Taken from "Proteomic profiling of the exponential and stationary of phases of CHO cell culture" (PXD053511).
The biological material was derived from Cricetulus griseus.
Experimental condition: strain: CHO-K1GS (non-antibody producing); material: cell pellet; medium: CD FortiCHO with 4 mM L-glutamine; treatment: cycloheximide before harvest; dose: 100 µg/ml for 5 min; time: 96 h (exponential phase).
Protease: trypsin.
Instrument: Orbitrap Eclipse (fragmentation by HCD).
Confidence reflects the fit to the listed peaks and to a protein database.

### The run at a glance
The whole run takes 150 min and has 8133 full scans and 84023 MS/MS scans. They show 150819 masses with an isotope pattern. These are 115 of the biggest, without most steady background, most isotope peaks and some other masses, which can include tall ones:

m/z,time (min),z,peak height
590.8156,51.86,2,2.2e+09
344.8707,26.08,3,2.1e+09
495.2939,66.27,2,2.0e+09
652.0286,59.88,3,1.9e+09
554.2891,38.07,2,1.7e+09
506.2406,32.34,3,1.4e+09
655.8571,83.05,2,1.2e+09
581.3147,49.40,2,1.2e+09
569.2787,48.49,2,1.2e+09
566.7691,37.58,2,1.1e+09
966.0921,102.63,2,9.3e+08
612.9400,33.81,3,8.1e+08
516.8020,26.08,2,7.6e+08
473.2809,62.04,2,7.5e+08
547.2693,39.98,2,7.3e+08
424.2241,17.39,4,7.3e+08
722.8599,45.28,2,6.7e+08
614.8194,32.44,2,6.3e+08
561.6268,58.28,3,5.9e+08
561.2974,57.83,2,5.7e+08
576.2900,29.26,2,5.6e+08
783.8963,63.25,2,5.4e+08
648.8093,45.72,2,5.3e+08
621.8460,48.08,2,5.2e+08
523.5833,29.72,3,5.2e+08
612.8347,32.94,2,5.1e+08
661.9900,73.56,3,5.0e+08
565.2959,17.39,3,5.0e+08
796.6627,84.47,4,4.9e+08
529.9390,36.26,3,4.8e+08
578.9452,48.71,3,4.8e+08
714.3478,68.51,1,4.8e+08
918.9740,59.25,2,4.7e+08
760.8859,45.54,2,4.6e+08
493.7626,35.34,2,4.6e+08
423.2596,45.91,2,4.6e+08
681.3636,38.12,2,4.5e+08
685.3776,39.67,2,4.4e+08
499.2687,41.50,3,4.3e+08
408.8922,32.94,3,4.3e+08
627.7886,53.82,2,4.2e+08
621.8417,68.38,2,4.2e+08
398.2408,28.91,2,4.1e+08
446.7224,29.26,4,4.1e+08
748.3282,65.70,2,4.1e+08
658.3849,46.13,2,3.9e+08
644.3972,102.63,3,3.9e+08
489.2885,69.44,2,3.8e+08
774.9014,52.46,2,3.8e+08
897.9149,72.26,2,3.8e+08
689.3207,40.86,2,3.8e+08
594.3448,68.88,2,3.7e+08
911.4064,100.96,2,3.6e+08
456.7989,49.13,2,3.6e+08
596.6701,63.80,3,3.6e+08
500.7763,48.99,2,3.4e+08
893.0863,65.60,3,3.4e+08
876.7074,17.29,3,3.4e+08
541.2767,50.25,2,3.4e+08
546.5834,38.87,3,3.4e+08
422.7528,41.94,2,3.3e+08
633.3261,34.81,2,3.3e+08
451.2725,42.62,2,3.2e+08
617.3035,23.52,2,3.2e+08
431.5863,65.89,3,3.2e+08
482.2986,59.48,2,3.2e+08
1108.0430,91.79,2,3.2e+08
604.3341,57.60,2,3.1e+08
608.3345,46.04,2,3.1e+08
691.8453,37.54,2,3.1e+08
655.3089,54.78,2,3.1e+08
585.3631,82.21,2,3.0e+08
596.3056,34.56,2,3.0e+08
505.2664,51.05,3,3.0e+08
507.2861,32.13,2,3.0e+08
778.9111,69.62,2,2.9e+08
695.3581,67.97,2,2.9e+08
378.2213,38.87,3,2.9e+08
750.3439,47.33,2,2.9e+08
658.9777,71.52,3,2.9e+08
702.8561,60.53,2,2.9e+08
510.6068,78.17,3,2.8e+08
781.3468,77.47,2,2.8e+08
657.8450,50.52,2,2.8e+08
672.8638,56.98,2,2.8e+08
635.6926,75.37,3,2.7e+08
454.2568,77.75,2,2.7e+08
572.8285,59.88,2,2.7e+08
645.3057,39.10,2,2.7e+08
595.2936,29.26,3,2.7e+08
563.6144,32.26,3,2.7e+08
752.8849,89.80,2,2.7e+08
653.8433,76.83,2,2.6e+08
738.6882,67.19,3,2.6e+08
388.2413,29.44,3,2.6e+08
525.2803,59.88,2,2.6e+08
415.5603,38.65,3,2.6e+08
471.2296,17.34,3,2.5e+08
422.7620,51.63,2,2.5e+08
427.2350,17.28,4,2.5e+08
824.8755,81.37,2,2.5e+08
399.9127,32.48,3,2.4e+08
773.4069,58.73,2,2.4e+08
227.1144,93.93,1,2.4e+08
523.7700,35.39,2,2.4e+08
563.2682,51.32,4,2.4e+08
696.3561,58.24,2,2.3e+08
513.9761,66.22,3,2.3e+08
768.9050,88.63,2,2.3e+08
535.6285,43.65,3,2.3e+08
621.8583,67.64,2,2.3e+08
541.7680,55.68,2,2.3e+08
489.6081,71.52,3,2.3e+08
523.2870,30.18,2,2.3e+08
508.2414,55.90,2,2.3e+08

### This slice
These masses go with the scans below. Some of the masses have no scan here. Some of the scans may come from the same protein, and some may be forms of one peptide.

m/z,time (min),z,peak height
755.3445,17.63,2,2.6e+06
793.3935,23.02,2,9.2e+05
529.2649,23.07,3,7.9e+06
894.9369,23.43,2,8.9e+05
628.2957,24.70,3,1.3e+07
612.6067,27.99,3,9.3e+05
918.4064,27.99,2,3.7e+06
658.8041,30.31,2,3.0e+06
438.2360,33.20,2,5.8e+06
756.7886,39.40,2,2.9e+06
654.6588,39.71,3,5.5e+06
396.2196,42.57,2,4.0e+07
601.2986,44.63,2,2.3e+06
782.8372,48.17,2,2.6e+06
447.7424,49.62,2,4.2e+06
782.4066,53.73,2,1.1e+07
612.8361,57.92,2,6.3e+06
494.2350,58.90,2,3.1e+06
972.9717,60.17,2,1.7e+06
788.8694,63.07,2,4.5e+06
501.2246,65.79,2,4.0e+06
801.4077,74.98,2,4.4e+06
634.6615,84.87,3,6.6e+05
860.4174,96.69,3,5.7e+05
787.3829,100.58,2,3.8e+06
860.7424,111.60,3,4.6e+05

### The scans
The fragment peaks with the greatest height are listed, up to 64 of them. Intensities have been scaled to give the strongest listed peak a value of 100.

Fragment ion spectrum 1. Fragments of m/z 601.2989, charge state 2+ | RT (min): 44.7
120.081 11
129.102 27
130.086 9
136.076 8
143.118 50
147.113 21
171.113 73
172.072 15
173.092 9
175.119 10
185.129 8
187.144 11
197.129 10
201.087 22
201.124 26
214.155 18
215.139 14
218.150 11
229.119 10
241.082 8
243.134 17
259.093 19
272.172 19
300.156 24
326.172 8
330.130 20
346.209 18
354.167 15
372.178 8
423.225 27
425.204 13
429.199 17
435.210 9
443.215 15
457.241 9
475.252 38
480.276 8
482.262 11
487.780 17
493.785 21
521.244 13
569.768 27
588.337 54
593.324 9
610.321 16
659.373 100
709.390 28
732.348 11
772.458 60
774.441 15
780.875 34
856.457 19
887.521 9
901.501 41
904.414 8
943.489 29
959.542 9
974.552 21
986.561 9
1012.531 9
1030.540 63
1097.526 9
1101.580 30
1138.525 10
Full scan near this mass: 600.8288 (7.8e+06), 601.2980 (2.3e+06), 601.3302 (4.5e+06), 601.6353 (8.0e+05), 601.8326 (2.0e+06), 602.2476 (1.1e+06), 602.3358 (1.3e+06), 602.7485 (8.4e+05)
Proposed sequence: NGSSFVQTSFK
ID confidence: 0.99
Protein: E3 SUMO-protein ligase RanBP2 (Ranbp2, A0A8C2QC64)
Identified fragments:
147.113 → y1
482.262 → y4
610.321 → y5
709.390 → y6
856.457 → y7
943.489 → y8
172.072 → b2
129.102 → y1-H2O
130.086 → y1-NH3
120.081 → imm(F)

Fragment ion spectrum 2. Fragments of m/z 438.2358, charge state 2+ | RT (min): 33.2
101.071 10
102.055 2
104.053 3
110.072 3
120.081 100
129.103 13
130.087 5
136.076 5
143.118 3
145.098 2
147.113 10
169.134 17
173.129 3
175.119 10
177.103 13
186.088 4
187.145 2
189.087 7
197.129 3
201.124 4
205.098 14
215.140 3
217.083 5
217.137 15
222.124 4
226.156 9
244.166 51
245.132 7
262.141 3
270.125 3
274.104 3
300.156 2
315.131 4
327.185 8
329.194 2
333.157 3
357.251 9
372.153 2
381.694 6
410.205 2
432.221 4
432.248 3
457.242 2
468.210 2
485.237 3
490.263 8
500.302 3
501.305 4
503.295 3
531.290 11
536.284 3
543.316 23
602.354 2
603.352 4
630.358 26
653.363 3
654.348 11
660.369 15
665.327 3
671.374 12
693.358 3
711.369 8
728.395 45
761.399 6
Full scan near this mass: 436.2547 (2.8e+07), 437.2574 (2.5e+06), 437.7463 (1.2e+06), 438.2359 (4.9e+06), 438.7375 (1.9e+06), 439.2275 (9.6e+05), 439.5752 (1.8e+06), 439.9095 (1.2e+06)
Proposed sequence: FGQGELPK
ID confidence: 0.99
Protein: E3 SUMO-protein ligase RanBP2 (Ranbp2, A0A8C2QC64)
Identified fragments:
147.113 → y1
244.166 → y2
357.251 → y3
543.316 → y5
671.374 → y6
728.395 → y7
205.098 → b2
333.157 → b3
129.103 → y1-H2O
130.087 → y1-NH3
226.156 → y2-H2O
653.363 → y6-H2O
654.348 → y6-NH3
327.185 → y6-H2O(2+)
711.369 → y7-NH3
177.103 → a2
186.088 → internal-GQ
300.156 → internal-GEL
315.131 → internal-QGE
372.153 → internal-GQGE
101.071 → imm(Q)
102.055 → imm(E)
120.081 → imm(F)

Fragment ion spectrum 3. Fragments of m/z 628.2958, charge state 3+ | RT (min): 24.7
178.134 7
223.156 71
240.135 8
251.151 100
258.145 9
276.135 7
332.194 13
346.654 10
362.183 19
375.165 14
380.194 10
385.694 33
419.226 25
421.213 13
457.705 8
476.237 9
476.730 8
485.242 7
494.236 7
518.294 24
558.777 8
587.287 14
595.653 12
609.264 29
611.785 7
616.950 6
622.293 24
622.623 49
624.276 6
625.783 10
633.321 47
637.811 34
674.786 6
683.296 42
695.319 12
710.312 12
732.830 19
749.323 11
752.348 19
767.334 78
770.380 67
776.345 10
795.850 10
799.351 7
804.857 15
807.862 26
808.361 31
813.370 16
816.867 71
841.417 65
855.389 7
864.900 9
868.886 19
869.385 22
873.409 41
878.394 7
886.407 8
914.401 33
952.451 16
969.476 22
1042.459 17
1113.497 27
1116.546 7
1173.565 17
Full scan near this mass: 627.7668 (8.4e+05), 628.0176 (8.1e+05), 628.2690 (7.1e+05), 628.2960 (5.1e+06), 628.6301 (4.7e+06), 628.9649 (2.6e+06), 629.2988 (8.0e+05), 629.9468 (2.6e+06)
Proposed sequence: HLENDTGFQAHDVSGQK
ID confidence: 0.99
Protein: E3 SUMO-protein ligase RanBP2 (Ranbp2, A0A8C2QC64)
Identified fragments:
332.194 → y3
419.226 → y4
518.294 → y5
633.321 → y6
770.380 → y7
385.694 → y7(2+)
841.417 → y8
421.213 → y8(2+)
969.476 → y9
485.242 → y9(2+)
1116.546 → y10
558.777 → y10(2+)
1173.565 → y11
587.287 → y11(2+)
637.811 → y12(2+)
695.319 → y13(2+)
752.348 → y14(2+)
816.867 → y15(2+)
873.409 → y16(2+)
251.151 → b2
380.194 → b3
494.236 → b4
609.264 → b5
710.312 → b6
767.334 → b7
914.401 → b8
457.705 → b8(2+)
1042.459 → b9
1113.497 → b10
625.783 → b11(2+)
683.296 → b12(2+)
732.830 → b13(2+)
776.345 → b14(2+)
804.857 → b15(2+)
868.886 → b16(2+)
258.145 → y2-NH3
952.451 → y9-NH3
476.237 → y9-H2O(2+)
476.730 → y9-NH3(2+)
807.862 → y15-H2O(2+)
808.361 → y15-NH3(2+)
864.900 → y16-NH3(2+)
362.183 → b3-H2O
346.654 → b6-H2O(2+)
749.323 → b7-H2O
375.165 → b7-H2O(2+)
674.786 → b12-NH3(2+)
795.850 → b15-H2O(2+)
223.156 → a2
886.407 → a8
622.293 → precursor-H2O(3+)
622.623 → precursor-NH3(3+)
276.135 → internal-FQ
869.385 → b16(2+) M+1

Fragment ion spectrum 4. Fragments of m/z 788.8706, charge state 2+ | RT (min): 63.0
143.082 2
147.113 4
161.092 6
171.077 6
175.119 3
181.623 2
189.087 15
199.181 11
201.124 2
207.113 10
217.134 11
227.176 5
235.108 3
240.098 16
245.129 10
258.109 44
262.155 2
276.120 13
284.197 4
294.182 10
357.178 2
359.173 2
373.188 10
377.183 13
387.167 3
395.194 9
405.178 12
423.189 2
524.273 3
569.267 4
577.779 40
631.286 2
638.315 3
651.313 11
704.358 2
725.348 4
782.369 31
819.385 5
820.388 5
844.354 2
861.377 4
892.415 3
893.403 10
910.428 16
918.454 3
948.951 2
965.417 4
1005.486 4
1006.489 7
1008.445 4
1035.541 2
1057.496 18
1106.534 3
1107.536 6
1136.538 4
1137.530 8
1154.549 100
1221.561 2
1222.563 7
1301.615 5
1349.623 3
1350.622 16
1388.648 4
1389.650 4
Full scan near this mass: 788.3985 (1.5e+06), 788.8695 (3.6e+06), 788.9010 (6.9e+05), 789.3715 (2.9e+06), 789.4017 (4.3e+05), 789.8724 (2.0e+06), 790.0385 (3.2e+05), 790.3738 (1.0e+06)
Proposed sequence: TSSFPFQGSNTEFK
ID confidence: 0.99
Protein: E3 SUMO-protein ligase RanBP2 (Ranbp2, A0A8C2QC64)
Identified fragments:
147.113 → y1
294.182 → y2
524.273 → y4
638.315 → y5
725.348 → y6
782.369 → y7
910.428 → y8
1057.496 → y9
1154.549 → y10
577.779 → y10(2+)
1301.615 → y11
651.313 → y11(2+)
1388.648 → y12
189.087 → b2
276.120 → b3
423.189 → b4
892.415 → y8-H2O
893.403 → y8-NH3
1136.538 → y10-H2O
1137.530 → y10-NH3
569.267 → y10-NH3(2+)
171.077 → b2-H2O
258.109 → b3-H2O
405.178 → b4-H2O
161.092 → a2
395.194 → a4
207.113 → internal-SF-CO
217.134 → internal-FP-CO
235.108 → internal-SF
245.129 → internal-FP
373.188 → internal-PFQ
631.286 → internal-PFQGSN
1389.650 → y12 M+1
Apparently also in the isolation window: ILGADTSVDLEETGR/2 at m/z 788.40, with y1 175.119, b2 227.176, b3 284.197, y6 704.358, y7 819.385, y8 918.454, y9 1005.486, y10 1106.534, y11 1221.561, y13 1349.623

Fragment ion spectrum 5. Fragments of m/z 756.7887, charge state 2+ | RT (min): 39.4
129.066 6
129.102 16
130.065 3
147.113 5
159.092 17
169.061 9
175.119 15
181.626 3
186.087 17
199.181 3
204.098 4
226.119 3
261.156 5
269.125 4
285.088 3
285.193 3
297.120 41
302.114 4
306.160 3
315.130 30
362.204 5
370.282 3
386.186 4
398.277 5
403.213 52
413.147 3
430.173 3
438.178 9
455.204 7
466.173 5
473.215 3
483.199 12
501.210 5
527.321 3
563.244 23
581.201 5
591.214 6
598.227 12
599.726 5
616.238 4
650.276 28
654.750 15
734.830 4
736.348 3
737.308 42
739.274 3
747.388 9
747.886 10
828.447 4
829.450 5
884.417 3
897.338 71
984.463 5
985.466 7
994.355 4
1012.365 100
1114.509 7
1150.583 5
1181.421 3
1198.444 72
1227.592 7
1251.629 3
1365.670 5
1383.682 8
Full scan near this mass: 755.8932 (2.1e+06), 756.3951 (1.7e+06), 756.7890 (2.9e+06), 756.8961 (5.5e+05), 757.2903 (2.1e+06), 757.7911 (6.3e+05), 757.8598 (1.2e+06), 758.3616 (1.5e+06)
Proposed sequence: EGQWDC(cam)SSC(cam)PMR
ID confidence: 0.99
Protein: E3 SUMO-protein ligase RanBP2 (Ranbp2, A0A8C2QC64)
Identified fragments:
175.119 → y1
306.160 → y2
403.213 → y3
563.244 → y4
650.276 → y5
737.308 → y6
897.338 → y7
1012.365 → y8
1198.444 → y9
599.726 → y9(2+)
315.130 → b3
501.210 → b4
616.238 → b5
386.186 → y3-NH3
994.355 → y8-H2O
1181.421 → y9-NH3
591.214 → y9-NH3(2+)
654.750 → y10-H2O(2+)
169.061 → b2-H2O
297.120 → b3-H2O
483.199 → b4-H2O
598.227 → b5-H2O
473.215 → a4
186.087 → internal-GQ
302.114 → internal-WD
430.173 → internal-QWD
159.092 → imm(W)
Apparently also in the isolation window: KGVLETFSGTETNK/2 at m/z 755.89, with y1 147.113, y2 261.156, b3 285.193, y3 362.204, b4 398.277, b5 527.321, y7 736.348, y9 984.463

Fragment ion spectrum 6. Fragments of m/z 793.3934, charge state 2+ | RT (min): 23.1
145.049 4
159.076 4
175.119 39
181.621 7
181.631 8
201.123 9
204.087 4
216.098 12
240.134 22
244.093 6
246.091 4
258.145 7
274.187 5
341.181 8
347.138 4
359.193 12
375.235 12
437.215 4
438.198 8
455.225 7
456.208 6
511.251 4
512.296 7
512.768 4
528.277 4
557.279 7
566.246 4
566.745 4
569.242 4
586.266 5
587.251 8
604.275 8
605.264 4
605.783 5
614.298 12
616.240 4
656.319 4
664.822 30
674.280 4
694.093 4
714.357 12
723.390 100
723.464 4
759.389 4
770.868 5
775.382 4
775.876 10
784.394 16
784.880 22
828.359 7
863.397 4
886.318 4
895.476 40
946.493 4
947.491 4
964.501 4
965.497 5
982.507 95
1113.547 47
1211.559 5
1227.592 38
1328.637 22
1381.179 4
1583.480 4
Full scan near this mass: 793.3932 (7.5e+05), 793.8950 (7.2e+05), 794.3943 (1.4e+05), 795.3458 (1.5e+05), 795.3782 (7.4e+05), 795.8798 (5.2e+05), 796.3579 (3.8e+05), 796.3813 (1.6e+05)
Proposed sequence: GTVTNMSTAPNHTVR
ID confidence: 0.99
Protein: E3 SUMO-protein ligase RanBP2 (Ranbp2, A0A8C2QC64)
Identified fragments:
175.119 → y1
274.187 → y2
375.235 → y3
512.296 → y4
723.390 → y6
895.476 → y8
982.507 → y9
1113.547 → y10
557.279 → y10(2+)
1227.592 → y11
614.298 → y11(2+)
1328.637 → y12
664.822 → y12(2+)
714.357 → y13(2+)
159.076 → b2
258.145 → b3
359.193 → b4
604.275 → b6
863.397 → b9
1211.559 → b12
964.501 → y9-H2O
605.783 → y11-NH3(2+)
240.134 → b3-H2O
341.181 → b4-H2O
455.225 → b5-H2O
456.208 → b5-NH3
586.266 → b6-H2O
587.251 → b6-NH3
674.280 → b7-NH3
784.394 → precursor-H2O(2+)
784.880 → precursor-NH3(2+)
201.123 → internal-TV
216.098 → internal-TN
246.091 → internal-NM
347.138 → internal-TNM

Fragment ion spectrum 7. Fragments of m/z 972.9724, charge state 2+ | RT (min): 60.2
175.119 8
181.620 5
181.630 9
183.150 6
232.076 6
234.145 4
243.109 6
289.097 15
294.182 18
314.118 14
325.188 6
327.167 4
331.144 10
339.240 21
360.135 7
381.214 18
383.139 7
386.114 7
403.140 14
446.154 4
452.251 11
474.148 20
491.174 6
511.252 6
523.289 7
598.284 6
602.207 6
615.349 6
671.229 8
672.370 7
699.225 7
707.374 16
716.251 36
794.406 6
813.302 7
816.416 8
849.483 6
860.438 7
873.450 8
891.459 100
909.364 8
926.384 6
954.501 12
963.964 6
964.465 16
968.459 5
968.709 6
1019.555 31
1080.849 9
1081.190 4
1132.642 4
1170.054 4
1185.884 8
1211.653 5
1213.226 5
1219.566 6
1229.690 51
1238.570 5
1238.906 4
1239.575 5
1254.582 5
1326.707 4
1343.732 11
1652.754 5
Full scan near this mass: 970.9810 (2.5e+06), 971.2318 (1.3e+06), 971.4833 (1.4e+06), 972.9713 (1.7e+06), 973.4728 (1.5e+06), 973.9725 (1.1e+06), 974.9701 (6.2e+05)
Proposed sequence: C(pyrocam)VAC(cam)QNPIKPSPSAASFK
ID confidence: 0.70
Protein: E3 SUMO-protein ligase RanBP2 (Ranbp2, A0A8C2QC64), if the peptide is right
Identified fragments:
294.182 → y2
381.214 → y3
452.251 → y4
523.289 → y5
707.374 → y7
794.406 → y8
891.459 → y9
1019.555 → y10
1132.642 → y11
1229.690 → y12
615.349 → y12(2+)
1343.732 → y13
672.370 → y13(2+)
816.416 → y15(2+)
314.118 → b3
474.148 → b4
602.207 → b5
716.251 → b6
813.302 → b7
926.384 → b8
1238.570 → b11
873.450 → y9-H2O
1326.707 → y13-NH3
699.225 → b6-NH3
909.364 → b8-NH3
446.154 → a4
963.964 → precursor-H2O(2+)
964.465 → precursor-NH3(2+)
232.076 → internal-AC(cam)
243.109 → internal-QN
289.097 → internal-C(cam)Q
325.188 → internal-NPI
327.167 → internal-PSAA
331.144 → internal-VAC(cam)
339.240 → internal-PIK
360.135 → internal-AC(cam)Q
403.140 → internal-C(cam)QN
511.252 → internal-PSPSAA
1239.575 → b11 M+1

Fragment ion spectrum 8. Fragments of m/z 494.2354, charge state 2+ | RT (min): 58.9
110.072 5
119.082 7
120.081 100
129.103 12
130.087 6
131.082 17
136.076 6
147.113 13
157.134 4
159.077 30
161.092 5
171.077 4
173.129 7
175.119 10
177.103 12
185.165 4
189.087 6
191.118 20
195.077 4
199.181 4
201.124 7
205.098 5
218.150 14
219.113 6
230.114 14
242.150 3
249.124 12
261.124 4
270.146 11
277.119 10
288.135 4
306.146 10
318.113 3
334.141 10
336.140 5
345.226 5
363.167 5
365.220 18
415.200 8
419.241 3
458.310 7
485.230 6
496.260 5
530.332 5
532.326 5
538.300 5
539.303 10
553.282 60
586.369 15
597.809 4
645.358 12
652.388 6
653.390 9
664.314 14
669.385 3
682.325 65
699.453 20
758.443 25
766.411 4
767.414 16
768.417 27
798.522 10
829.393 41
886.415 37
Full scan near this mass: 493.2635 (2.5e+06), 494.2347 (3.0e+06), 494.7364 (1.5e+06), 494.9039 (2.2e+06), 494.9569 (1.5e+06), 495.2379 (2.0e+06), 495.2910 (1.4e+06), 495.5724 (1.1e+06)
Proposed sequence: TGFEGMFAK
ID confidence: 0.99
Protein: E3 SUMO-protein ligase RanBP2 (Ranbp2, A0A8C2QC64)
Identified fragments:
147.113 → y1
218.150 → y2
365.220 → y3
496.260 → y4
553.282 → y5
682.325 → y6
829.393 → y7
415.200 → y7(2+)
886.415 → y8
159.077 → b2
306.146 → b3
129.103 → y1-H2O
130.087 → y1-NH3
201.124 → y2-NH3
664.314 → y6-H2O
288.135 → b3-H2O
131.082 → a2
485.230 → precursor-H2O(2+)
177.103 → internal-GF-CO
191.118 → internal-FA-CO
205.098 → internal-GF
219.113 → internal-FA
249.124 → internal-FE-CO
277.119 → internal-FE
318.113 → internal-EGM
334.141 → internal-GFE
336.140 → internal-GMF
120.081 → imm(F)

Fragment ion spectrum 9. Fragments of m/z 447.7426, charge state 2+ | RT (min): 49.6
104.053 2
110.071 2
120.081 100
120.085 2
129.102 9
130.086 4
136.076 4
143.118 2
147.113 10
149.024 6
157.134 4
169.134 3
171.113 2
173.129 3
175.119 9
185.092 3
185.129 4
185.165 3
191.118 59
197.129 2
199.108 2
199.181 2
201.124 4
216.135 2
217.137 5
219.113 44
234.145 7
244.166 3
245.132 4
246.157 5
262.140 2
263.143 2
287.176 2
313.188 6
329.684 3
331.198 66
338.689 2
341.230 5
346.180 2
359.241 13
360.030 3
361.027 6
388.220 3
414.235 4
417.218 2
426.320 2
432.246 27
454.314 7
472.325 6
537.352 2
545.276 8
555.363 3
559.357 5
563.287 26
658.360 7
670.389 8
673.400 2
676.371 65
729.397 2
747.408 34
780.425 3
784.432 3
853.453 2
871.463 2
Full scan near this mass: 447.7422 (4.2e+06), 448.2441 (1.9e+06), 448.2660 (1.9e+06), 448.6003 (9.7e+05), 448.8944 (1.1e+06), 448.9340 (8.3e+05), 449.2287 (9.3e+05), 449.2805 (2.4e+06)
Proposed sequence: FALMTPSK
ID confidence: 0.99
Protein: E3 SUMO-protein ligase RanBP2 (Ranbp2, A0A8C2QC64)
Identified fragments:
147.113 → y1
234.145 → y2
331.198 → y3
432.246 → y4
563.287 → y5
676.371 → y6
338.689 → y6(2+)
747.408 → y7
219.113 → b2
129.102 → y1-H2O
130.086 → y1-NH3
216.135 → y2-H2O
313.188 → y3-H2O
414.235 → y4-H2O
545.276 → y5-H2O
658.360 → y6-H2O
329.684 → y6-H2O(2+)
729.397 → y7-H2O
191.118 → a2
157.134 → internal-AL-CO
171.113 → internal-TP-CO
185.092 → internal-PS
185.129 → internal-AL
199.108 → internal-TP
217.137 → internal-LM-CO
245.132 → internal-LM
346.180 → internal-LMT
417.218 → internal-ALMT
104.053 → imm(M)
120.081 → imm(F)
Apparently also in the isolation window: RIALTDNSLIAR/3 at m/z 448.27, with y1 175.119, y2 246.157, b3 341.230, y3 359.241, b4 454.314, y4 472.325, b5 555.363, y5 559.357, b6 670.389, y6 673.400, b7 784.432, b8 871.463

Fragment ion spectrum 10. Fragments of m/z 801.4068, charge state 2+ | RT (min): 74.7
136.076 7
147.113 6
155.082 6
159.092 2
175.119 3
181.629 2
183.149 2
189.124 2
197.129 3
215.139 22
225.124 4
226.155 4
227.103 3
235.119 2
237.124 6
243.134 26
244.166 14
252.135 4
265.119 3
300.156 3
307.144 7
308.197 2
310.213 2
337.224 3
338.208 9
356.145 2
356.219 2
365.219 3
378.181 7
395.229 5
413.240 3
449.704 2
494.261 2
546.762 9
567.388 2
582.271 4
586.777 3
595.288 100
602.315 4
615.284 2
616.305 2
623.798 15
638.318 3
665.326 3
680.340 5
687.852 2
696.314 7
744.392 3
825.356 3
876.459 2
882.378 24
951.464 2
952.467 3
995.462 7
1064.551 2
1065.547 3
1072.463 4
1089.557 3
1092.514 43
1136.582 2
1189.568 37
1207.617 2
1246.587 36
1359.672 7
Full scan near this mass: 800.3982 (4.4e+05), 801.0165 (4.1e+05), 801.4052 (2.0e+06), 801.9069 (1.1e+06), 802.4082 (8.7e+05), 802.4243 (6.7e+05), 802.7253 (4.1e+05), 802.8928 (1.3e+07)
Proposed sequence: ELLGPPLGENGFAC(cam)K
ID confidence: 0.99
Protein: E3 SUMO-protein ligase RanBP2 (Ranbp2, A0A8C2QC64)
Identified fragments:
147.113 → y1
307.144 → y2
378.181 → y3
582.271 → y5
696.314 → y6
825.356 → y7
882.378 → y8
995.462 → y9
1092.514 → y10
546.762 → y10(2+)
1189.568 → y11
595.288 → y11(2+)
1246.587 → y12
623.798 → y12(2+)
1359.672 → y13
680.340 → y13(2+)
243.134 → b2
356.219 → b3
413.240 → b4
586.777 → y11-NH3(2+)
615.284 → y12-NH3(2+)
225.124 → b2-H2O
338.208 → b3-H2O
395.229 → b4-H2O
215.139 → a2
155.082 → internal-GP
252.135 → internal-GPP
300.156 → internal-LGE
308.197 → internal-PPL
365.219 → internal-LGPP
494.261 → internal-PPLGE

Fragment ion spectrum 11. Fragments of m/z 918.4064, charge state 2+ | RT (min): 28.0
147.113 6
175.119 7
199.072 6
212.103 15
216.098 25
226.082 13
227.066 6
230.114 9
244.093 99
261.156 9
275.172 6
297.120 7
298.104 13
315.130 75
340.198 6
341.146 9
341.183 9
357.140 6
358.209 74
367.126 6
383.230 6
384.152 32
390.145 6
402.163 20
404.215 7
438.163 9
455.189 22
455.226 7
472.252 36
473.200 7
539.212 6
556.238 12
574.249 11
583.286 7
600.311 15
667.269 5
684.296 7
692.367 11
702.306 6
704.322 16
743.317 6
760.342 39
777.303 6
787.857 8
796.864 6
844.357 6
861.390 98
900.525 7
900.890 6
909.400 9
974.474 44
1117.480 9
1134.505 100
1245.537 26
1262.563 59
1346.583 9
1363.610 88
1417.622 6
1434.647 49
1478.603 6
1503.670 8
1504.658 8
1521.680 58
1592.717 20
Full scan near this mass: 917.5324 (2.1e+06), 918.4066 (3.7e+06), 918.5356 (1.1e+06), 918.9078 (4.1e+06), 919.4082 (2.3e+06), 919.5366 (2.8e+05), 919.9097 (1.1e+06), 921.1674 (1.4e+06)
Proposed sequence: NEASATQC(cam)ITC(cam)QNPNK
ID confidence: 0.99
Protein: E3 SUMO-protein ligase RanBP2 (Ranbp2, A0A8C2QC64)
Identified fragments:
147.113 → y1
261.156 → y2
358.209 → y3
472.252 → y4
600.311 → y5
760.342 → y6
861.390 → y7
974.474 → y8
1134.505 → y9
1262.563 → y10
1363.610 → y11
1434.647 → y12
1521.680 → y13
1592.717 → y14
796.864 → y14(2+)
244.093 → b2
315.130 → b3
402.163 → b4
473.200 → b5
574.249 → b6
702.306 → b7
1478.603 → b13
340.198 → y3-H2O
341.183 → y3-NH3
455.226 → y4-NH3
583.286 → y5-NH3
743.317 → y6-NH3
844.357 → y7-NH3
1117.480 → y9-NH3
1245.537 → y10-NH3
1346.583 → y11-NH3
1417.622 → y12-NH3
1503.670 → y13-H2O
1504.658 → y13-NH3
787.857 → y14-H2O(2+)
226.082 → b2-H2O
227.066 → b2-NH3
297.120 → b3-H2O
298.104 → b3-NH3
384.152 → b4-H2O
455.189 → b5-H2O
556.238 → b6-H2O
684.296 → b7-H2O
216.098 → a2
909.400 → precursor-H2O(2+)
212.103 → internal-NP
230.114 → internal-TQ
390.145 → internal-TQC(cam)

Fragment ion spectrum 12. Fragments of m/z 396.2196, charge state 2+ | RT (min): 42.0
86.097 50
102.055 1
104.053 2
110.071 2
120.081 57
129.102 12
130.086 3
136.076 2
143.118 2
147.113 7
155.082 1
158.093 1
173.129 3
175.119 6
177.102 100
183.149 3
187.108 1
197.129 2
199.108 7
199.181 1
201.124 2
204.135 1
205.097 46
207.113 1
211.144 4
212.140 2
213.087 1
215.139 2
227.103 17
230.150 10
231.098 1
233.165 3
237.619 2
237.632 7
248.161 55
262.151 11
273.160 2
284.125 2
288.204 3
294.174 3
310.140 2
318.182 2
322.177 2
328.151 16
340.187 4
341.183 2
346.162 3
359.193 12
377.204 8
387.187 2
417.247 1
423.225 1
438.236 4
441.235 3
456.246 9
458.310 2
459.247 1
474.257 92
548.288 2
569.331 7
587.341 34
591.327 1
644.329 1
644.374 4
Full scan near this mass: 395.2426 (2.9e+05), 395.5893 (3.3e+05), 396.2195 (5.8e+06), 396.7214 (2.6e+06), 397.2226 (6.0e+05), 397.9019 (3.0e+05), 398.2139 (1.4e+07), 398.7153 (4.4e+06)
Proposed sequence: GFLPETK
ID confidence: 0.65
Identified fragments:
147.113 → y1
248.161 → y2
377.204 → y3
474.257 → y4
237.632 → y4(2+)
587.341 → y5
294.174 → y5(2+)
205.097 → b2
318.182 → b3
129.102 → y1-H2O
130.086 → y1-NH3
230.150 → y2-H2O
359.193 → y3-H2O
456.246 → y4-H2O
569.331 → y5-H2O
177.102 → a2
183.149 → internal-LP-CO
199.108 → internal-PE-CO
211.144 → internal-LP
213.087 → internal-ET-H2O
227.103 → internal-PE
231.098 → internal-ET
310.140 → internal-PET-H2O
322.177 → internal-LPE-H2O
328.151 → internal-PET
340.187 → internal-LPE
441.235 → internal-LPET
86.097 → imm(L/I)
102.055 → imm(E)
120.081 → imm(F)

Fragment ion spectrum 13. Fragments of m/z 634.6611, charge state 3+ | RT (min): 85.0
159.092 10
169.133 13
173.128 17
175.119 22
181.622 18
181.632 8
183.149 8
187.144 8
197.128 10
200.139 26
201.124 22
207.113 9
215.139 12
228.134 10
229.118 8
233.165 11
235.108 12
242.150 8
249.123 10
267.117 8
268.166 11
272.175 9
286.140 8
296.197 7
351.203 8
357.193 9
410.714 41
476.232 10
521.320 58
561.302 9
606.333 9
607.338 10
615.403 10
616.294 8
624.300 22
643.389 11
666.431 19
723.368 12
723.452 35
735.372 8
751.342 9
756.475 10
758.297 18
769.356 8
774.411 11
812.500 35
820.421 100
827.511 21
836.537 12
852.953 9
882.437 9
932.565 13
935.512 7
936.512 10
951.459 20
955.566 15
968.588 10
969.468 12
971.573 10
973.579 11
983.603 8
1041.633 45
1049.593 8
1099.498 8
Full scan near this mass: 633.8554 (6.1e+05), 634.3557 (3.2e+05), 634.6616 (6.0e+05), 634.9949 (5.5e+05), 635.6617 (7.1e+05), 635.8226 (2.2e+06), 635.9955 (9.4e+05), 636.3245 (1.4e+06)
Proposed sequence: SIKDGFSFSIPVSADGFK
ID confidence: 0.90
Protein: E3 SUMO-protein ligase RanBP2 (Ranbp2, A0A8C2QC64)
Identified fragments:
351.203 → y3
624.300 → y6
723.368 → y7
820.421 → y8
410.714 → y8(2+)
201.124 → b2
735.372 → b7
882.437 → b8
969.468 → b9
951.459 → b9-H2O
476.232 → b9-H2O(2+)
173.128 → a2

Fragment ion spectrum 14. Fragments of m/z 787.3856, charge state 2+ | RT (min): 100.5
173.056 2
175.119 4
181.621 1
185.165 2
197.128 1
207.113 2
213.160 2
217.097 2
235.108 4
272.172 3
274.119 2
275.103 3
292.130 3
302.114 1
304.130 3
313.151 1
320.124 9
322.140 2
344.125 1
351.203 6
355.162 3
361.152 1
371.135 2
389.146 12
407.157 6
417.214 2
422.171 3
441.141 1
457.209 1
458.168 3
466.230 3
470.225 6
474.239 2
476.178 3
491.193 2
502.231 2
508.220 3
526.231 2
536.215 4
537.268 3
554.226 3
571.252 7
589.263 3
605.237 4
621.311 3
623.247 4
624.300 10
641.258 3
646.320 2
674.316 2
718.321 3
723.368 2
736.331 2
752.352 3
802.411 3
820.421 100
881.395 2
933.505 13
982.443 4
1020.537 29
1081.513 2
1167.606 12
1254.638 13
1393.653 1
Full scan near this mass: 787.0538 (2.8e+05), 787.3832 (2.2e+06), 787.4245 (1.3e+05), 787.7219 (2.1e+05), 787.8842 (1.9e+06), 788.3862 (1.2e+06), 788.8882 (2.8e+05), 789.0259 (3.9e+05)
Against scan 13, this peptide measures about 328.20 Da lighter. The peaks in common include that scan's y3, y6, y7 and y8. Shifted by that mass: scan 13's b7 to 407.157 (b4 here), b8 to 554.226 (b5 here), b9 to 641.258 (b6 here).
Proposed sequence: DGFSFSIPVSADGFK
ID confidence: 0.99
Protein: E3 SUMO-protein ligase RanBP2 (Ranbp2, A0A8C2QC64)
Identified fragments:
351.203 → y3
466.230 → y4
537.268 → y5
624.300 → y6
723.368 → y7
820.421 → y8
933.505 → y9
1020.537 → y10
1167.606 → y11
1254.638 → y12
173.056 → b2
320.124 → b3
407.157 → b4
554.226 → b5
641.258 → b6
802.411 → y8-H2O
302.114 → b3-H2O
389.146 → b4-H2O
536.215 → b5-H2O
623.247 → b6-H2O
736.331 → b7-H2O
292.130 → a3
526.231 → a5
197.128 → internal-PV
207.113 → internal-FS-CO
217.097 → internal-FS-H2O
235.108 → internal-FS
304.130 → internal-SFS-H2O
322.140 → internal-SFS
470.225 → internal-PVSAD

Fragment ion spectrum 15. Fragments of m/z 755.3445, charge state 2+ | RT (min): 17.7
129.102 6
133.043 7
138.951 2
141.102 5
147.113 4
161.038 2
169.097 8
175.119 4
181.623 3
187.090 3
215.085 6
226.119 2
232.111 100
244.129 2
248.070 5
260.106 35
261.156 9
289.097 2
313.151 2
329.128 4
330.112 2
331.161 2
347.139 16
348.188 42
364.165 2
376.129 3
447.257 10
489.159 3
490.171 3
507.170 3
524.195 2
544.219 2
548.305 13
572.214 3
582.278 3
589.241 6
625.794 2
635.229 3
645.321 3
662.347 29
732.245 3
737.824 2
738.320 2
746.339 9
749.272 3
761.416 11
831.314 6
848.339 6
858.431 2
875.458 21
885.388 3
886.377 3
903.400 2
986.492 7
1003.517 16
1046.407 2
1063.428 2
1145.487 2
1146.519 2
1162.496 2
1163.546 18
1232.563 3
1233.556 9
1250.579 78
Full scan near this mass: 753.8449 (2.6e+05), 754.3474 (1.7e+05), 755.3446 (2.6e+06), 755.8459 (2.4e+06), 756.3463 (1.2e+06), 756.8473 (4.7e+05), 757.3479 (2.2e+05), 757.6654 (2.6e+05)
Proposed sequence: C(cam)VSC(cam)QNVNTVSNK
ID confidence: 0.99
Protein: E3 SUMO-protein ligase RanBP2 (Ranbp2, A0A8C2QC64)
Identified fragments:
147.113 → y1
261.156 → y2
348.188 → y3
447.257 → y4
548.305 → y5
662.347 → y6
761.416 → y7
875.458 → y8
1003.517 → y9
1163.546 → y10
582.278 → y10(2+)
1250.579 → y11
625.794 → y11(2+)
260.106 → b2
347.139 → b3
507.170 → b4
635.229 → b5
749.272 → b6
848.339 → b7
1063.428 → b9
1162.496 → b10
129.102 → y1-H2O
244.129 → y2-NH3
331.161 → y3-NH3
645.321 → y6-NH3
858.431 → y8-NH3
986.492 → y9-NH3
1146.519 → y10-NH3
1232.563 → y11-H2O
1233.556 → y11-NH3
329.128 → b3-H2O
489.159 → b4-H2O
732.245 → b6-NH3
831.314 → b7-NH3
1046.407 → b9-NH3
133.043 → a1
232.111 → a2
746.339 → precursor-H2O(2+)
248.070 → internal-SC(cam)
289.097 → internal-C(cam)Q
376.129 → internal-SC(cam)Q
490.171 → internal-SC(cam)QN

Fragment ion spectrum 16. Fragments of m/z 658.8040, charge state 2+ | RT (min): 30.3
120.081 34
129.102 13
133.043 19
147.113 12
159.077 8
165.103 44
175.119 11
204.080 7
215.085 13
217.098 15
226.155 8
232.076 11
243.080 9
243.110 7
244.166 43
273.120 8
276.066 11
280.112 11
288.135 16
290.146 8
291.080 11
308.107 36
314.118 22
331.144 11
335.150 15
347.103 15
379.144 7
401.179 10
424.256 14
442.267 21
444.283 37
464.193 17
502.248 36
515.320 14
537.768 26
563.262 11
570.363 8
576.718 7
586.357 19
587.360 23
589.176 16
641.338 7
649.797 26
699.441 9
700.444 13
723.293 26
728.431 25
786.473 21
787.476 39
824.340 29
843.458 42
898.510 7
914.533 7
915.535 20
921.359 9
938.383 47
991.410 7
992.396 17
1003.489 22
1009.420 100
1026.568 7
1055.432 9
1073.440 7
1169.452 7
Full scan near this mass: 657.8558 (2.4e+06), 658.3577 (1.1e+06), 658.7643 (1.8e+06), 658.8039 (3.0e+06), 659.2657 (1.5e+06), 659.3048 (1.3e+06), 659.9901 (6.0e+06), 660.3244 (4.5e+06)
Proposed sequence: C(pyrocam)VAC(cam)DASKPTPK
ID confidence: 0.75
Protein: E3 SUMO-protein ligase RanBP2 (Ranbp2, A0A8C2QC64), if the peptide is right
Identified fragments:
147.113 → y1
244.166 → y2
442.267 → y4
570.363 → y5
728.431 → y7
843.458 → y8
1003.489 → y9
502.248 → y9(2+)
537.768 → y10(2+)
243.080 → b2
314.118 → b3
589.176 → b5
1073.440 → b10
129.102 → y1-H2O
226.155 → y2-H2O
424.256 → y4-H2O
1055.432 → b10-H2O
215.085 → a2
649.797 → precursor-H2O(2+)
331.144 → internal-VAC(cam)
347.103 → internal-AC(cam)D
133.043 → imm(C(cam))

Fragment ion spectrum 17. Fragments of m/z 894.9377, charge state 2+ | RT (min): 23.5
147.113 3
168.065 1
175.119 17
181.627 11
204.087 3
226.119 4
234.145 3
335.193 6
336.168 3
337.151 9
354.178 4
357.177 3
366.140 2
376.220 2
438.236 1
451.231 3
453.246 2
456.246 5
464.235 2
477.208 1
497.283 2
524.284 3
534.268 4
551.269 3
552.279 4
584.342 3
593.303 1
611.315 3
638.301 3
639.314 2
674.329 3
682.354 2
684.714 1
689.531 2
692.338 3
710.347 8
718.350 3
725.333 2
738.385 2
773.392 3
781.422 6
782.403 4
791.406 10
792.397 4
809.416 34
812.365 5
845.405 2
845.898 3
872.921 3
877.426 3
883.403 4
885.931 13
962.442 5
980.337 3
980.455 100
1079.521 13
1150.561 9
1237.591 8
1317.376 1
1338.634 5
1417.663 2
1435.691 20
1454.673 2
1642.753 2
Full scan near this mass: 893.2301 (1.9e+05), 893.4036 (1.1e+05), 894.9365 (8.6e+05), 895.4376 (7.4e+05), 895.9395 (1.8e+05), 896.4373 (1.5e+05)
Proposed sequence: (pyro)-QNKPTSAVPASSSSETSK
ID confidence: 0.99
Protein: E3 SUMO-protein ligase RanBP2 (Ranbp2, A0A8C2QC64)
Identified fragments:
147.113 → y1
234.145 → y2
335.193 → y3
464.235 → y4
551.269 → y5
638.301 → y6
725.333 → y7
812.365 → y8
883.403 → y9
980.455 → y10
1079.521 → y11
1150.561 → y12
1237.591 → y13
1338.634 → y14
1435.691 → y15
718.350 → y15(2+)
782.403 → y16(2+)
354.178 → b3
451.231 → b4
552.279 → b5
639.314 → b6
710.347 → b7
809.416 → b8
1454.673 → b15
1642.753 → b17
962.442 → y10-H2O
773.392 → y16-H2O(2+)
336.168 → b3-H2O
337.151 → b3-NH3
534.268 → b5-H2O
692.338 → b7-H2O
791.406 → b8-H2O
792.397 → b8-NH3
524.284 → a5
611.315 → a6
682.354 → a7
781.422 → a8
885.931 → precursor-H2O(2+)
357.177 → internal-PTSA
456.246 → internal-PTSAV

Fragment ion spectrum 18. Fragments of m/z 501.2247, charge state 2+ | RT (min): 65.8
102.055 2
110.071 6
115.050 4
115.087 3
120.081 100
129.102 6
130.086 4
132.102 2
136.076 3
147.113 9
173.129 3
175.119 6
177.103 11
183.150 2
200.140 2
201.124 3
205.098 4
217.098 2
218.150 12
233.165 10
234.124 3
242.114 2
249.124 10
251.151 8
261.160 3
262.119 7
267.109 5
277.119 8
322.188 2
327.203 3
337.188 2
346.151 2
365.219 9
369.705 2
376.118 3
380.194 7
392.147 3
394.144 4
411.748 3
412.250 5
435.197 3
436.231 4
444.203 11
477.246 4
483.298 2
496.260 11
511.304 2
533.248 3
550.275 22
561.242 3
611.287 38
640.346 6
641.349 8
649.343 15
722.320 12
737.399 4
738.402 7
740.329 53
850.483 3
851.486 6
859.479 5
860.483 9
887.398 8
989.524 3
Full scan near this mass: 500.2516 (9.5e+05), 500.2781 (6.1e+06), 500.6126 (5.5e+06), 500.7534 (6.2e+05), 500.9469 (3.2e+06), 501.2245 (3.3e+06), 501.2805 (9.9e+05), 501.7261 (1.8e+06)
Proposed sequence: GGFEDMFAK
ID confidence: 0.99
Protein: E3 SUMO-protein ligase RanBP2 (Ranbp2, A0A8C2QC64)
Identified fragments:
147.113 → y1
218.150 → y2
365.219 → y3
496.260 → y4
611.287 → y5
740.329 → y6
887.398 → y7
444.203 → y7(2+)
115.050 → b2
262.119 → b3
129.102 → y1-H2O
130.086 → y1-NH3
200.140 → y2-H2O
201.124 → y2-NH3
722.320 → y6-H2O
435.197 → y7-H2O(2+)
234.124 → a3
177.103 → internal-GF-CO
205.098 → internal-GF
249.124 → internal-FE-CO
277.119 → internal-FE
376.118 → internal-EDM
392.147 → internal-FED
394.144 → internal-DMF
102.055 → imm(E)
120.081 → imm(F)
Apparently also in the isolation window: FLLHEPIVNNFR/3 at m/z 500.28, with y1 175.119, b2 261.160, y2 322.188, y3 436.231, b4 511.304, y4 550.275, b5 640.346, y5 649.343, b6 737.399, b7 850.483, y7 859.479

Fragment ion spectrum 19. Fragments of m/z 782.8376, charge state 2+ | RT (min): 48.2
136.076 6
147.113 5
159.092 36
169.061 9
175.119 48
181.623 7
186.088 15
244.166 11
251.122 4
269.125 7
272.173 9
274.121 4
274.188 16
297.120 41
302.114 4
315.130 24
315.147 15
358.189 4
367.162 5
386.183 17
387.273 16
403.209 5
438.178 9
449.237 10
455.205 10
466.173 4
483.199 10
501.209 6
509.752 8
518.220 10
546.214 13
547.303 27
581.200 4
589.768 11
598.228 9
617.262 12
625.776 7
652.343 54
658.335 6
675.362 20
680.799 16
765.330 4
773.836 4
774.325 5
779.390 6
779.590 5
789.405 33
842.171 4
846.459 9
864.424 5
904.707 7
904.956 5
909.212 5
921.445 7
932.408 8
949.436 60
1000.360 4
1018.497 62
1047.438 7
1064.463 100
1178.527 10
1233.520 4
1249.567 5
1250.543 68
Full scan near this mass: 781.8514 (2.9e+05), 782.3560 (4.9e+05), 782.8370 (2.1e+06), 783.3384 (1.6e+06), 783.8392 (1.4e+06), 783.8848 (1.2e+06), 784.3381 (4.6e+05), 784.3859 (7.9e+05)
Proposed sequence: EGQWDC(cam)NQC(cam)LVR
ID confidence: 0.99
Protein: E3 SUMO-protein ligase RanBP2 (Ranbp2, A0A8C2QC64)
Identified fragments:
175.119 → y1
274.188 → y2
387.273 → y3
547.303 → y4
675.362 → y5
789.405 → y6
949.436 → y7
1064.463 → y8
1250.543 → y9
625.776 → y9(2+)
315.130 → b3
501.209 → b4
658.335 → y5-NH3
932.408 → y7-NH3
1047.438 → y8-NH3
1233.520 → y9-NH3
617.262 → y9-NH3(2+)
680.799 → y10-H2O(2+)
169.061 → b2-H2O
297.120 → b3-H2O
483.199 → b4-H2O
598.228 → b5-H2O
1000.360 → b8-H2O
773.836 → precursor-H2O(2+)
774.325 → precursor-NH3(2+)
186.088 → internal-GQ
274.121 → internal-C(cam)L
302.114 → internal-WD
315.147 → internal-QW
159.092 → imm(W)

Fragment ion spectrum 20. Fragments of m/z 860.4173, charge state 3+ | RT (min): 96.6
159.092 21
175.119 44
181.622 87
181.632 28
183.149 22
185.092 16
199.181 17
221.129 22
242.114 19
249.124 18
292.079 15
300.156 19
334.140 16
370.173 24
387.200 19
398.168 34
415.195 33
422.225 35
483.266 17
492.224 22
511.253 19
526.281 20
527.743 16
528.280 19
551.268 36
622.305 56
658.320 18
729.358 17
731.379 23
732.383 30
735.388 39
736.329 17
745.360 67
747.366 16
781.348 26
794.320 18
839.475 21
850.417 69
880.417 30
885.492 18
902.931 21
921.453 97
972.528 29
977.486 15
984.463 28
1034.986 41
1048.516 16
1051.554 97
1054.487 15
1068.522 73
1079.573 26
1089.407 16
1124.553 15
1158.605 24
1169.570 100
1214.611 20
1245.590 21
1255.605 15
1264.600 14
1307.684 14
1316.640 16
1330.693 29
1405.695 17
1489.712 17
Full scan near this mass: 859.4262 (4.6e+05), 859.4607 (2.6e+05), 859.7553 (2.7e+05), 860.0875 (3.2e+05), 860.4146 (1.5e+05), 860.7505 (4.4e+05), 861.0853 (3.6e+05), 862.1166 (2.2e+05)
Proposed sequence: NGSGVIFGQTSNTFTFADLAESTSK
ID confidence: 0.99
Protein: E3 SUMO-protein ligase RanBP2 (Ranbp2, A0A8C2QC64)
Identified fragments:
422.225 → y4
551.268 → y5
622.305 → y6
735.388 → y7
850.417 → y8
921.453 → y9
1068.522 → y10
1169.570 → y11
1316.640 → y12
415.195 → b5
528.280 → b6
1048.516 → b11
398.168 → b5-NH3
511.253 → b6-NH3
658.320 → b7-NH3
1245.590 → b13-H2O
387.200 → a5
300.156 → internal-ADL
334.140 → internal-FAD

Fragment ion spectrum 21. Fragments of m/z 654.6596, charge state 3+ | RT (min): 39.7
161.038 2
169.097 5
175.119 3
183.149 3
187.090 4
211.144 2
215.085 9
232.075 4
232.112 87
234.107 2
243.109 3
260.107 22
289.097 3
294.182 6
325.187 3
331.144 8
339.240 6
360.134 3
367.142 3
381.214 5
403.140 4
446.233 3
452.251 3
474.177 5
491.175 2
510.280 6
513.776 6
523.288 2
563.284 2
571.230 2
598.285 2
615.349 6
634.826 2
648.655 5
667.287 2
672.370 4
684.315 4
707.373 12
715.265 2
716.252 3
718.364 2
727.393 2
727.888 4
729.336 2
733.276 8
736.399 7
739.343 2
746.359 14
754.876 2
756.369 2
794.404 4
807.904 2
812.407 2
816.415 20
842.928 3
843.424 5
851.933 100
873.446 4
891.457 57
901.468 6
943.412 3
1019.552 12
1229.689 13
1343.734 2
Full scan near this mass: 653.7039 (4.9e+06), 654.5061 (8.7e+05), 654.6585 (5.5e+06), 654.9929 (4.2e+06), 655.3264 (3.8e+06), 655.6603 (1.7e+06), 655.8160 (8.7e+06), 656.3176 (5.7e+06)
Proposed sequence: C(cam)VAC(cam)QNPIKPSPSAASFK
ID confidence: 0.99
Protein: E3 SUMO-protein ligase RanBP2 (Ranbp2, A0A8C2QC64)
Identified fragments:
294.182 → y2
381.214 → y3
452.251 → y4
523.288 → y5
707.373 → y7
794.404 → y8
891.457 → y9
446.233 → y9(2+)
1019.552 → y10
510.280 → y10(2+)
1229.689 → y12
615.349 → y12(2+)
1343.734 → y13
672.370 → y13(2+)
736.399 → y14(2+)
816.415 → y15(2+)
851.933 → y16(2+)
901.468 → y17(2+)
260.107 → b2
331.144 → b3
491.175 → b4
733.276 → b6
943.412 → b8
873.446 → y9-H2O
727.393 → y14-H2O(2+)
727.888 → y14-NH3(2+)
807.904 → y15-NH3(2+)
842.928 → y16-H2O(2+)
843.424 → y16-NH3(2+)
715.265 → b6-H2O
716.252 → b6-NH3
232.112 → a2
648.655 → precursor-H2O(3+)
183.149 → internal-PI-CO
211.144 → internal-PI
232.075 → internal-AC(cam)
243.109 → internal-QN
289.097 → internal-C(cam)Q
325.187 → internal-NPI
339.240 → internal-PIK
360.134 → internal-AC(cam)Q
403.140 → internal-C(cam)QN
474.177 → internal-AC(cam)QN

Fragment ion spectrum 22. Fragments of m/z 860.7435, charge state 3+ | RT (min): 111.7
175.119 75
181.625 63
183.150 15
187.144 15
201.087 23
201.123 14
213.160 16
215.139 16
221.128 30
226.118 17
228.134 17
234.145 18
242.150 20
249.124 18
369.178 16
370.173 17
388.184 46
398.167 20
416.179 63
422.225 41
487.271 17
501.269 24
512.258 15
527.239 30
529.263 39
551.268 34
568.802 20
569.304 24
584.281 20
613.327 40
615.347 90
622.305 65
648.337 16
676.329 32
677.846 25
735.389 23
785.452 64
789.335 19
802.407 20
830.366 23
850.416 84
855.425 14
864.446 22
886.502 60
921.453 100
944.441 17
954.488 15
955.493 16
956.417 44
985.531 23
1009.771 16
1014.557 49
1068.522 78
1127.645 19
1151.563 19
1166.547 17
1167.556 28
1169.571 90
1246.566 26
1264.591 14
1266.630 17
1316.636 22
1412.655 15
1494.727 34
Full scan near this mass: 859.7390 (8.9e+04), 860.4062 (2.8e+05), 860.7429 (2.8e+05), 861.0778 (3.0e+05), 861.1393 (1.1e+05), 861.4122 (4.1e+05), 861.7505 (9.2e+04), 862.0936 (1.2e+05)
Compared with scan 20, the neutral mass is about 0.98 Da heavier. The peaks in common include that scan's y5, y6, y7, y8, y9, y10, y11 and y12. Shifted by that mass: that scan's b5 to 416.179, b6 to 529.263.
Proposed sequence: N(deam)GSGVIFGQTSNTFTFADLAESTSK
ID confidence: 0.95
Protein: E3 SUMO-protein ligase RanBP2 (Ranbp2, A0A8C2QC64)
Identified fragments:
234.145 → y2
422.225 → y4
551.268 → y5
622.305 → y6
735.389 → y7
850.416 → y8
921.453 → y9
1068.522 → y10
1169.571 → y11
1316.636 → y12
416.179 → b5
529.263 → b6
676.329 → b7
1264.591 → b13
1151.563 → y11-H2O
398.167 → b5-H2O
944.441 → b10-H2O
1246.566 → b13-H2O
388.184 → a5
501.269 → a6
648.337 → a7

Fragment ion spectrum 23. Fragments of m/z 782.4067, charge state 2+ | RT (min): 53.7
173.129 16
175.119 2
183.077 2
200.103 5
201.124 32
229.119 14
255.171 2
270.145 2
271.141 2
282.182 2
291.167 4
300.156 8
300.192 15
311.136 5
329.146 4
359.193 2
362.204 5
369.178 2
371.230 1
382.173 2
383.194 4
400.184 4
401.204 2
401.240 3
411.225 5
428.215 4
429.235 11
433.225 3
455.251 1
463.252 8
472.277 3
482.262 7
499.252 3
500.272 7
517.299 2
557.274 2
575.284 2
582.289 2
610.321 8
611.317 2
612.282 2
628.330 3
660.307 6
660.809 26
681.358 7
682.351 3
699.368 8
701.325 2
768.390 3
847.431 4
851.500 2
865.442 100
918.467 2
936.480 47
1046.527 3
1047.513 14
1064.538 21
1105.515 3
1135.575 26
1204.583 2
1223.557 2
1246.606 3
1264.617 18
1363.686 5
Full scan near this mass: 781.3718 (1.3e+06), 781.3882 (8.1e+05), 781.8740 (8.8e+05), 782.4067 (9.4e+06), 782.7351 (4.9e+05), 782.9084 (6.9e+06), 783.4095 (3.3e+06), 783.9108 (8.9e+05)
Proposed sequence: SIVEAQAPSAFTAGSK
ID confidence: 0.99
Protein: E3 SUMO-protein ligase RanBP2 (Ranbp2, A0A8C2QC64)
Identified fragments:
291.167 → y3
362.204 → y4
463.252 → y5
610.321 → y6
681.358 → y7
768.390 → y8
865.442 → y9
433.225 → y9(2+)
936.480 → y10
1064.538 → y11
1135.575 → y12
1264.617 → y13
1363.686 → y14
682.351 → y14(2+)
201.124 → b2
300.192 → b3
429.235 → b4
500.272 → b5
628.330 → b6
699.368 → b7
847.431 → y9-H2O
918.467 → y10-H2O
1046.527 → y11-H2O
1047.513 → y11-NH3
1246.606 → y13-H2O
282.182 → b3-H2O
411.225 → b4-H2O
482.262 → b5-H2O
173.129 → a2
401.240 → a4
472.277 → a5
200.103 → internal-AQ
229.119 → internal-VE
271.141 → internal-AQA
300.156 → internal-VEA
311.136 → internal-EAQ-H2O
329.146 → internal-EAQ
400.184 → internal-EAQA
428.215 → internal-VEAQ
575.284 → internal-PSAFTA

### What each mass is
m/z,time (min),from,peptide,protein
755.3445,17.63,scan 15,C(cam)VSC(cam)QNVNTVSNK,Ranbp2
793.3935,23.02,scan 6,GTVTNMSTAPNHTVR,Ranbp2
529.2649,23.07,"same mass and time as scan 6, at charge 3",GTVTNMSTAPNHTVR,Ranbp2
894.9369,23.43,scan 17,(pyro)-QNKPTSAVPASSSSETSK,Ranbp2
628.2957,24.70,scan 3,HLENDTGFQAHDVSGQK,Ranbp2
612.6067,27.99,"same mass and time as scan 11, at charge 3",NEASATQC(cam)ITC(cam)QNPNK,Ranbp2
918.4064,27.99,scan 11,NEASATQC(cam)ITC(cam)QNPNK,Ranbp2
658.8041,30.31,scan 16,C(pyrocam)VAC(cam)DASKPTPK (uncertain),"Ranbp2, if the peptide is right"
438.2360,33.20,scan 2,FGQGELPK,Ranbp2
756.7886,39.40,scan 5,EGQWDC(cam)SSC(cam)PMR,Ranbp2
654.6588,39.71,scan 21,C(cam)VAC(cam)QNPIKPSPSAASFK,Ranbp2
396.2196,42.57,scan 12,GFLPETK (uncertain),-
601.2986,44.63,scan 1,NGSSFVQTSFK,Ranbp2
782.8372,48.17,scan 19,EGQWDC(cam)NQC(cam)LVR,Ranbp2
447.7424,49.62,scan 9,FALMTPSK,Ranbp2
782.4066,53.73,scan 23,SIVEAQAPSAFTAGSK,Ranbp2
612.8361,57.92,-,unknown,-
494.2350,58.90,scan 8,TGFEGMFAK,Ranbp2
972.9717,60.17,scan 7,C(pyrocam)VAC(cam)QNPIKPSPSAASFK (uncertain),"Ranbp2, if the peptide is right"
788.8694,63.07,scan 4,TSSFPFQGSNTEFK,Ranbp2
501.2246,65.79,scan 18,GGFEDMFAK,Ranbp2
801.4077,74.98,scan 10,ELLGPPLGENGFAC(cam)K,Ranbp2
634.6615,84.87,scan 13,SIKDGFSFSIPVSADGFK,Ranbp2
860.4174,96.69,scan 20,NGSGVIFGQTSNTFTFADLAESTSK,Ranbp2
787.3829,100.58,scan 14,DGFSFSIPVSADGFK,Ranbp2
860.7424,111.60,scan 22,N(deam)GSGVIFGQTSNTFTFADLAESTSK,Ranbp2

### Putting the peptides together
- Scans 1, 2, 3, 4, 5, 6, 8, 9, 10, 11, 13, 14, 15, 17, 18, 19, 20, 21, 22 and 23: 19 peptides of E3 SUMO-protein ligase RanBP2 (Ranbp2, A0A8C2QC64). These scans cover residues 1305-1319, 1370-1397, 1407-1414, 1446-1464, 1530-1538, 1540-1551, 1559-1576, 1588-1596, 1598-1643, 1688-1703, 1746-1777 and 1793-1834 of its 3094 residues. Scans 7 and 16 may belong here too.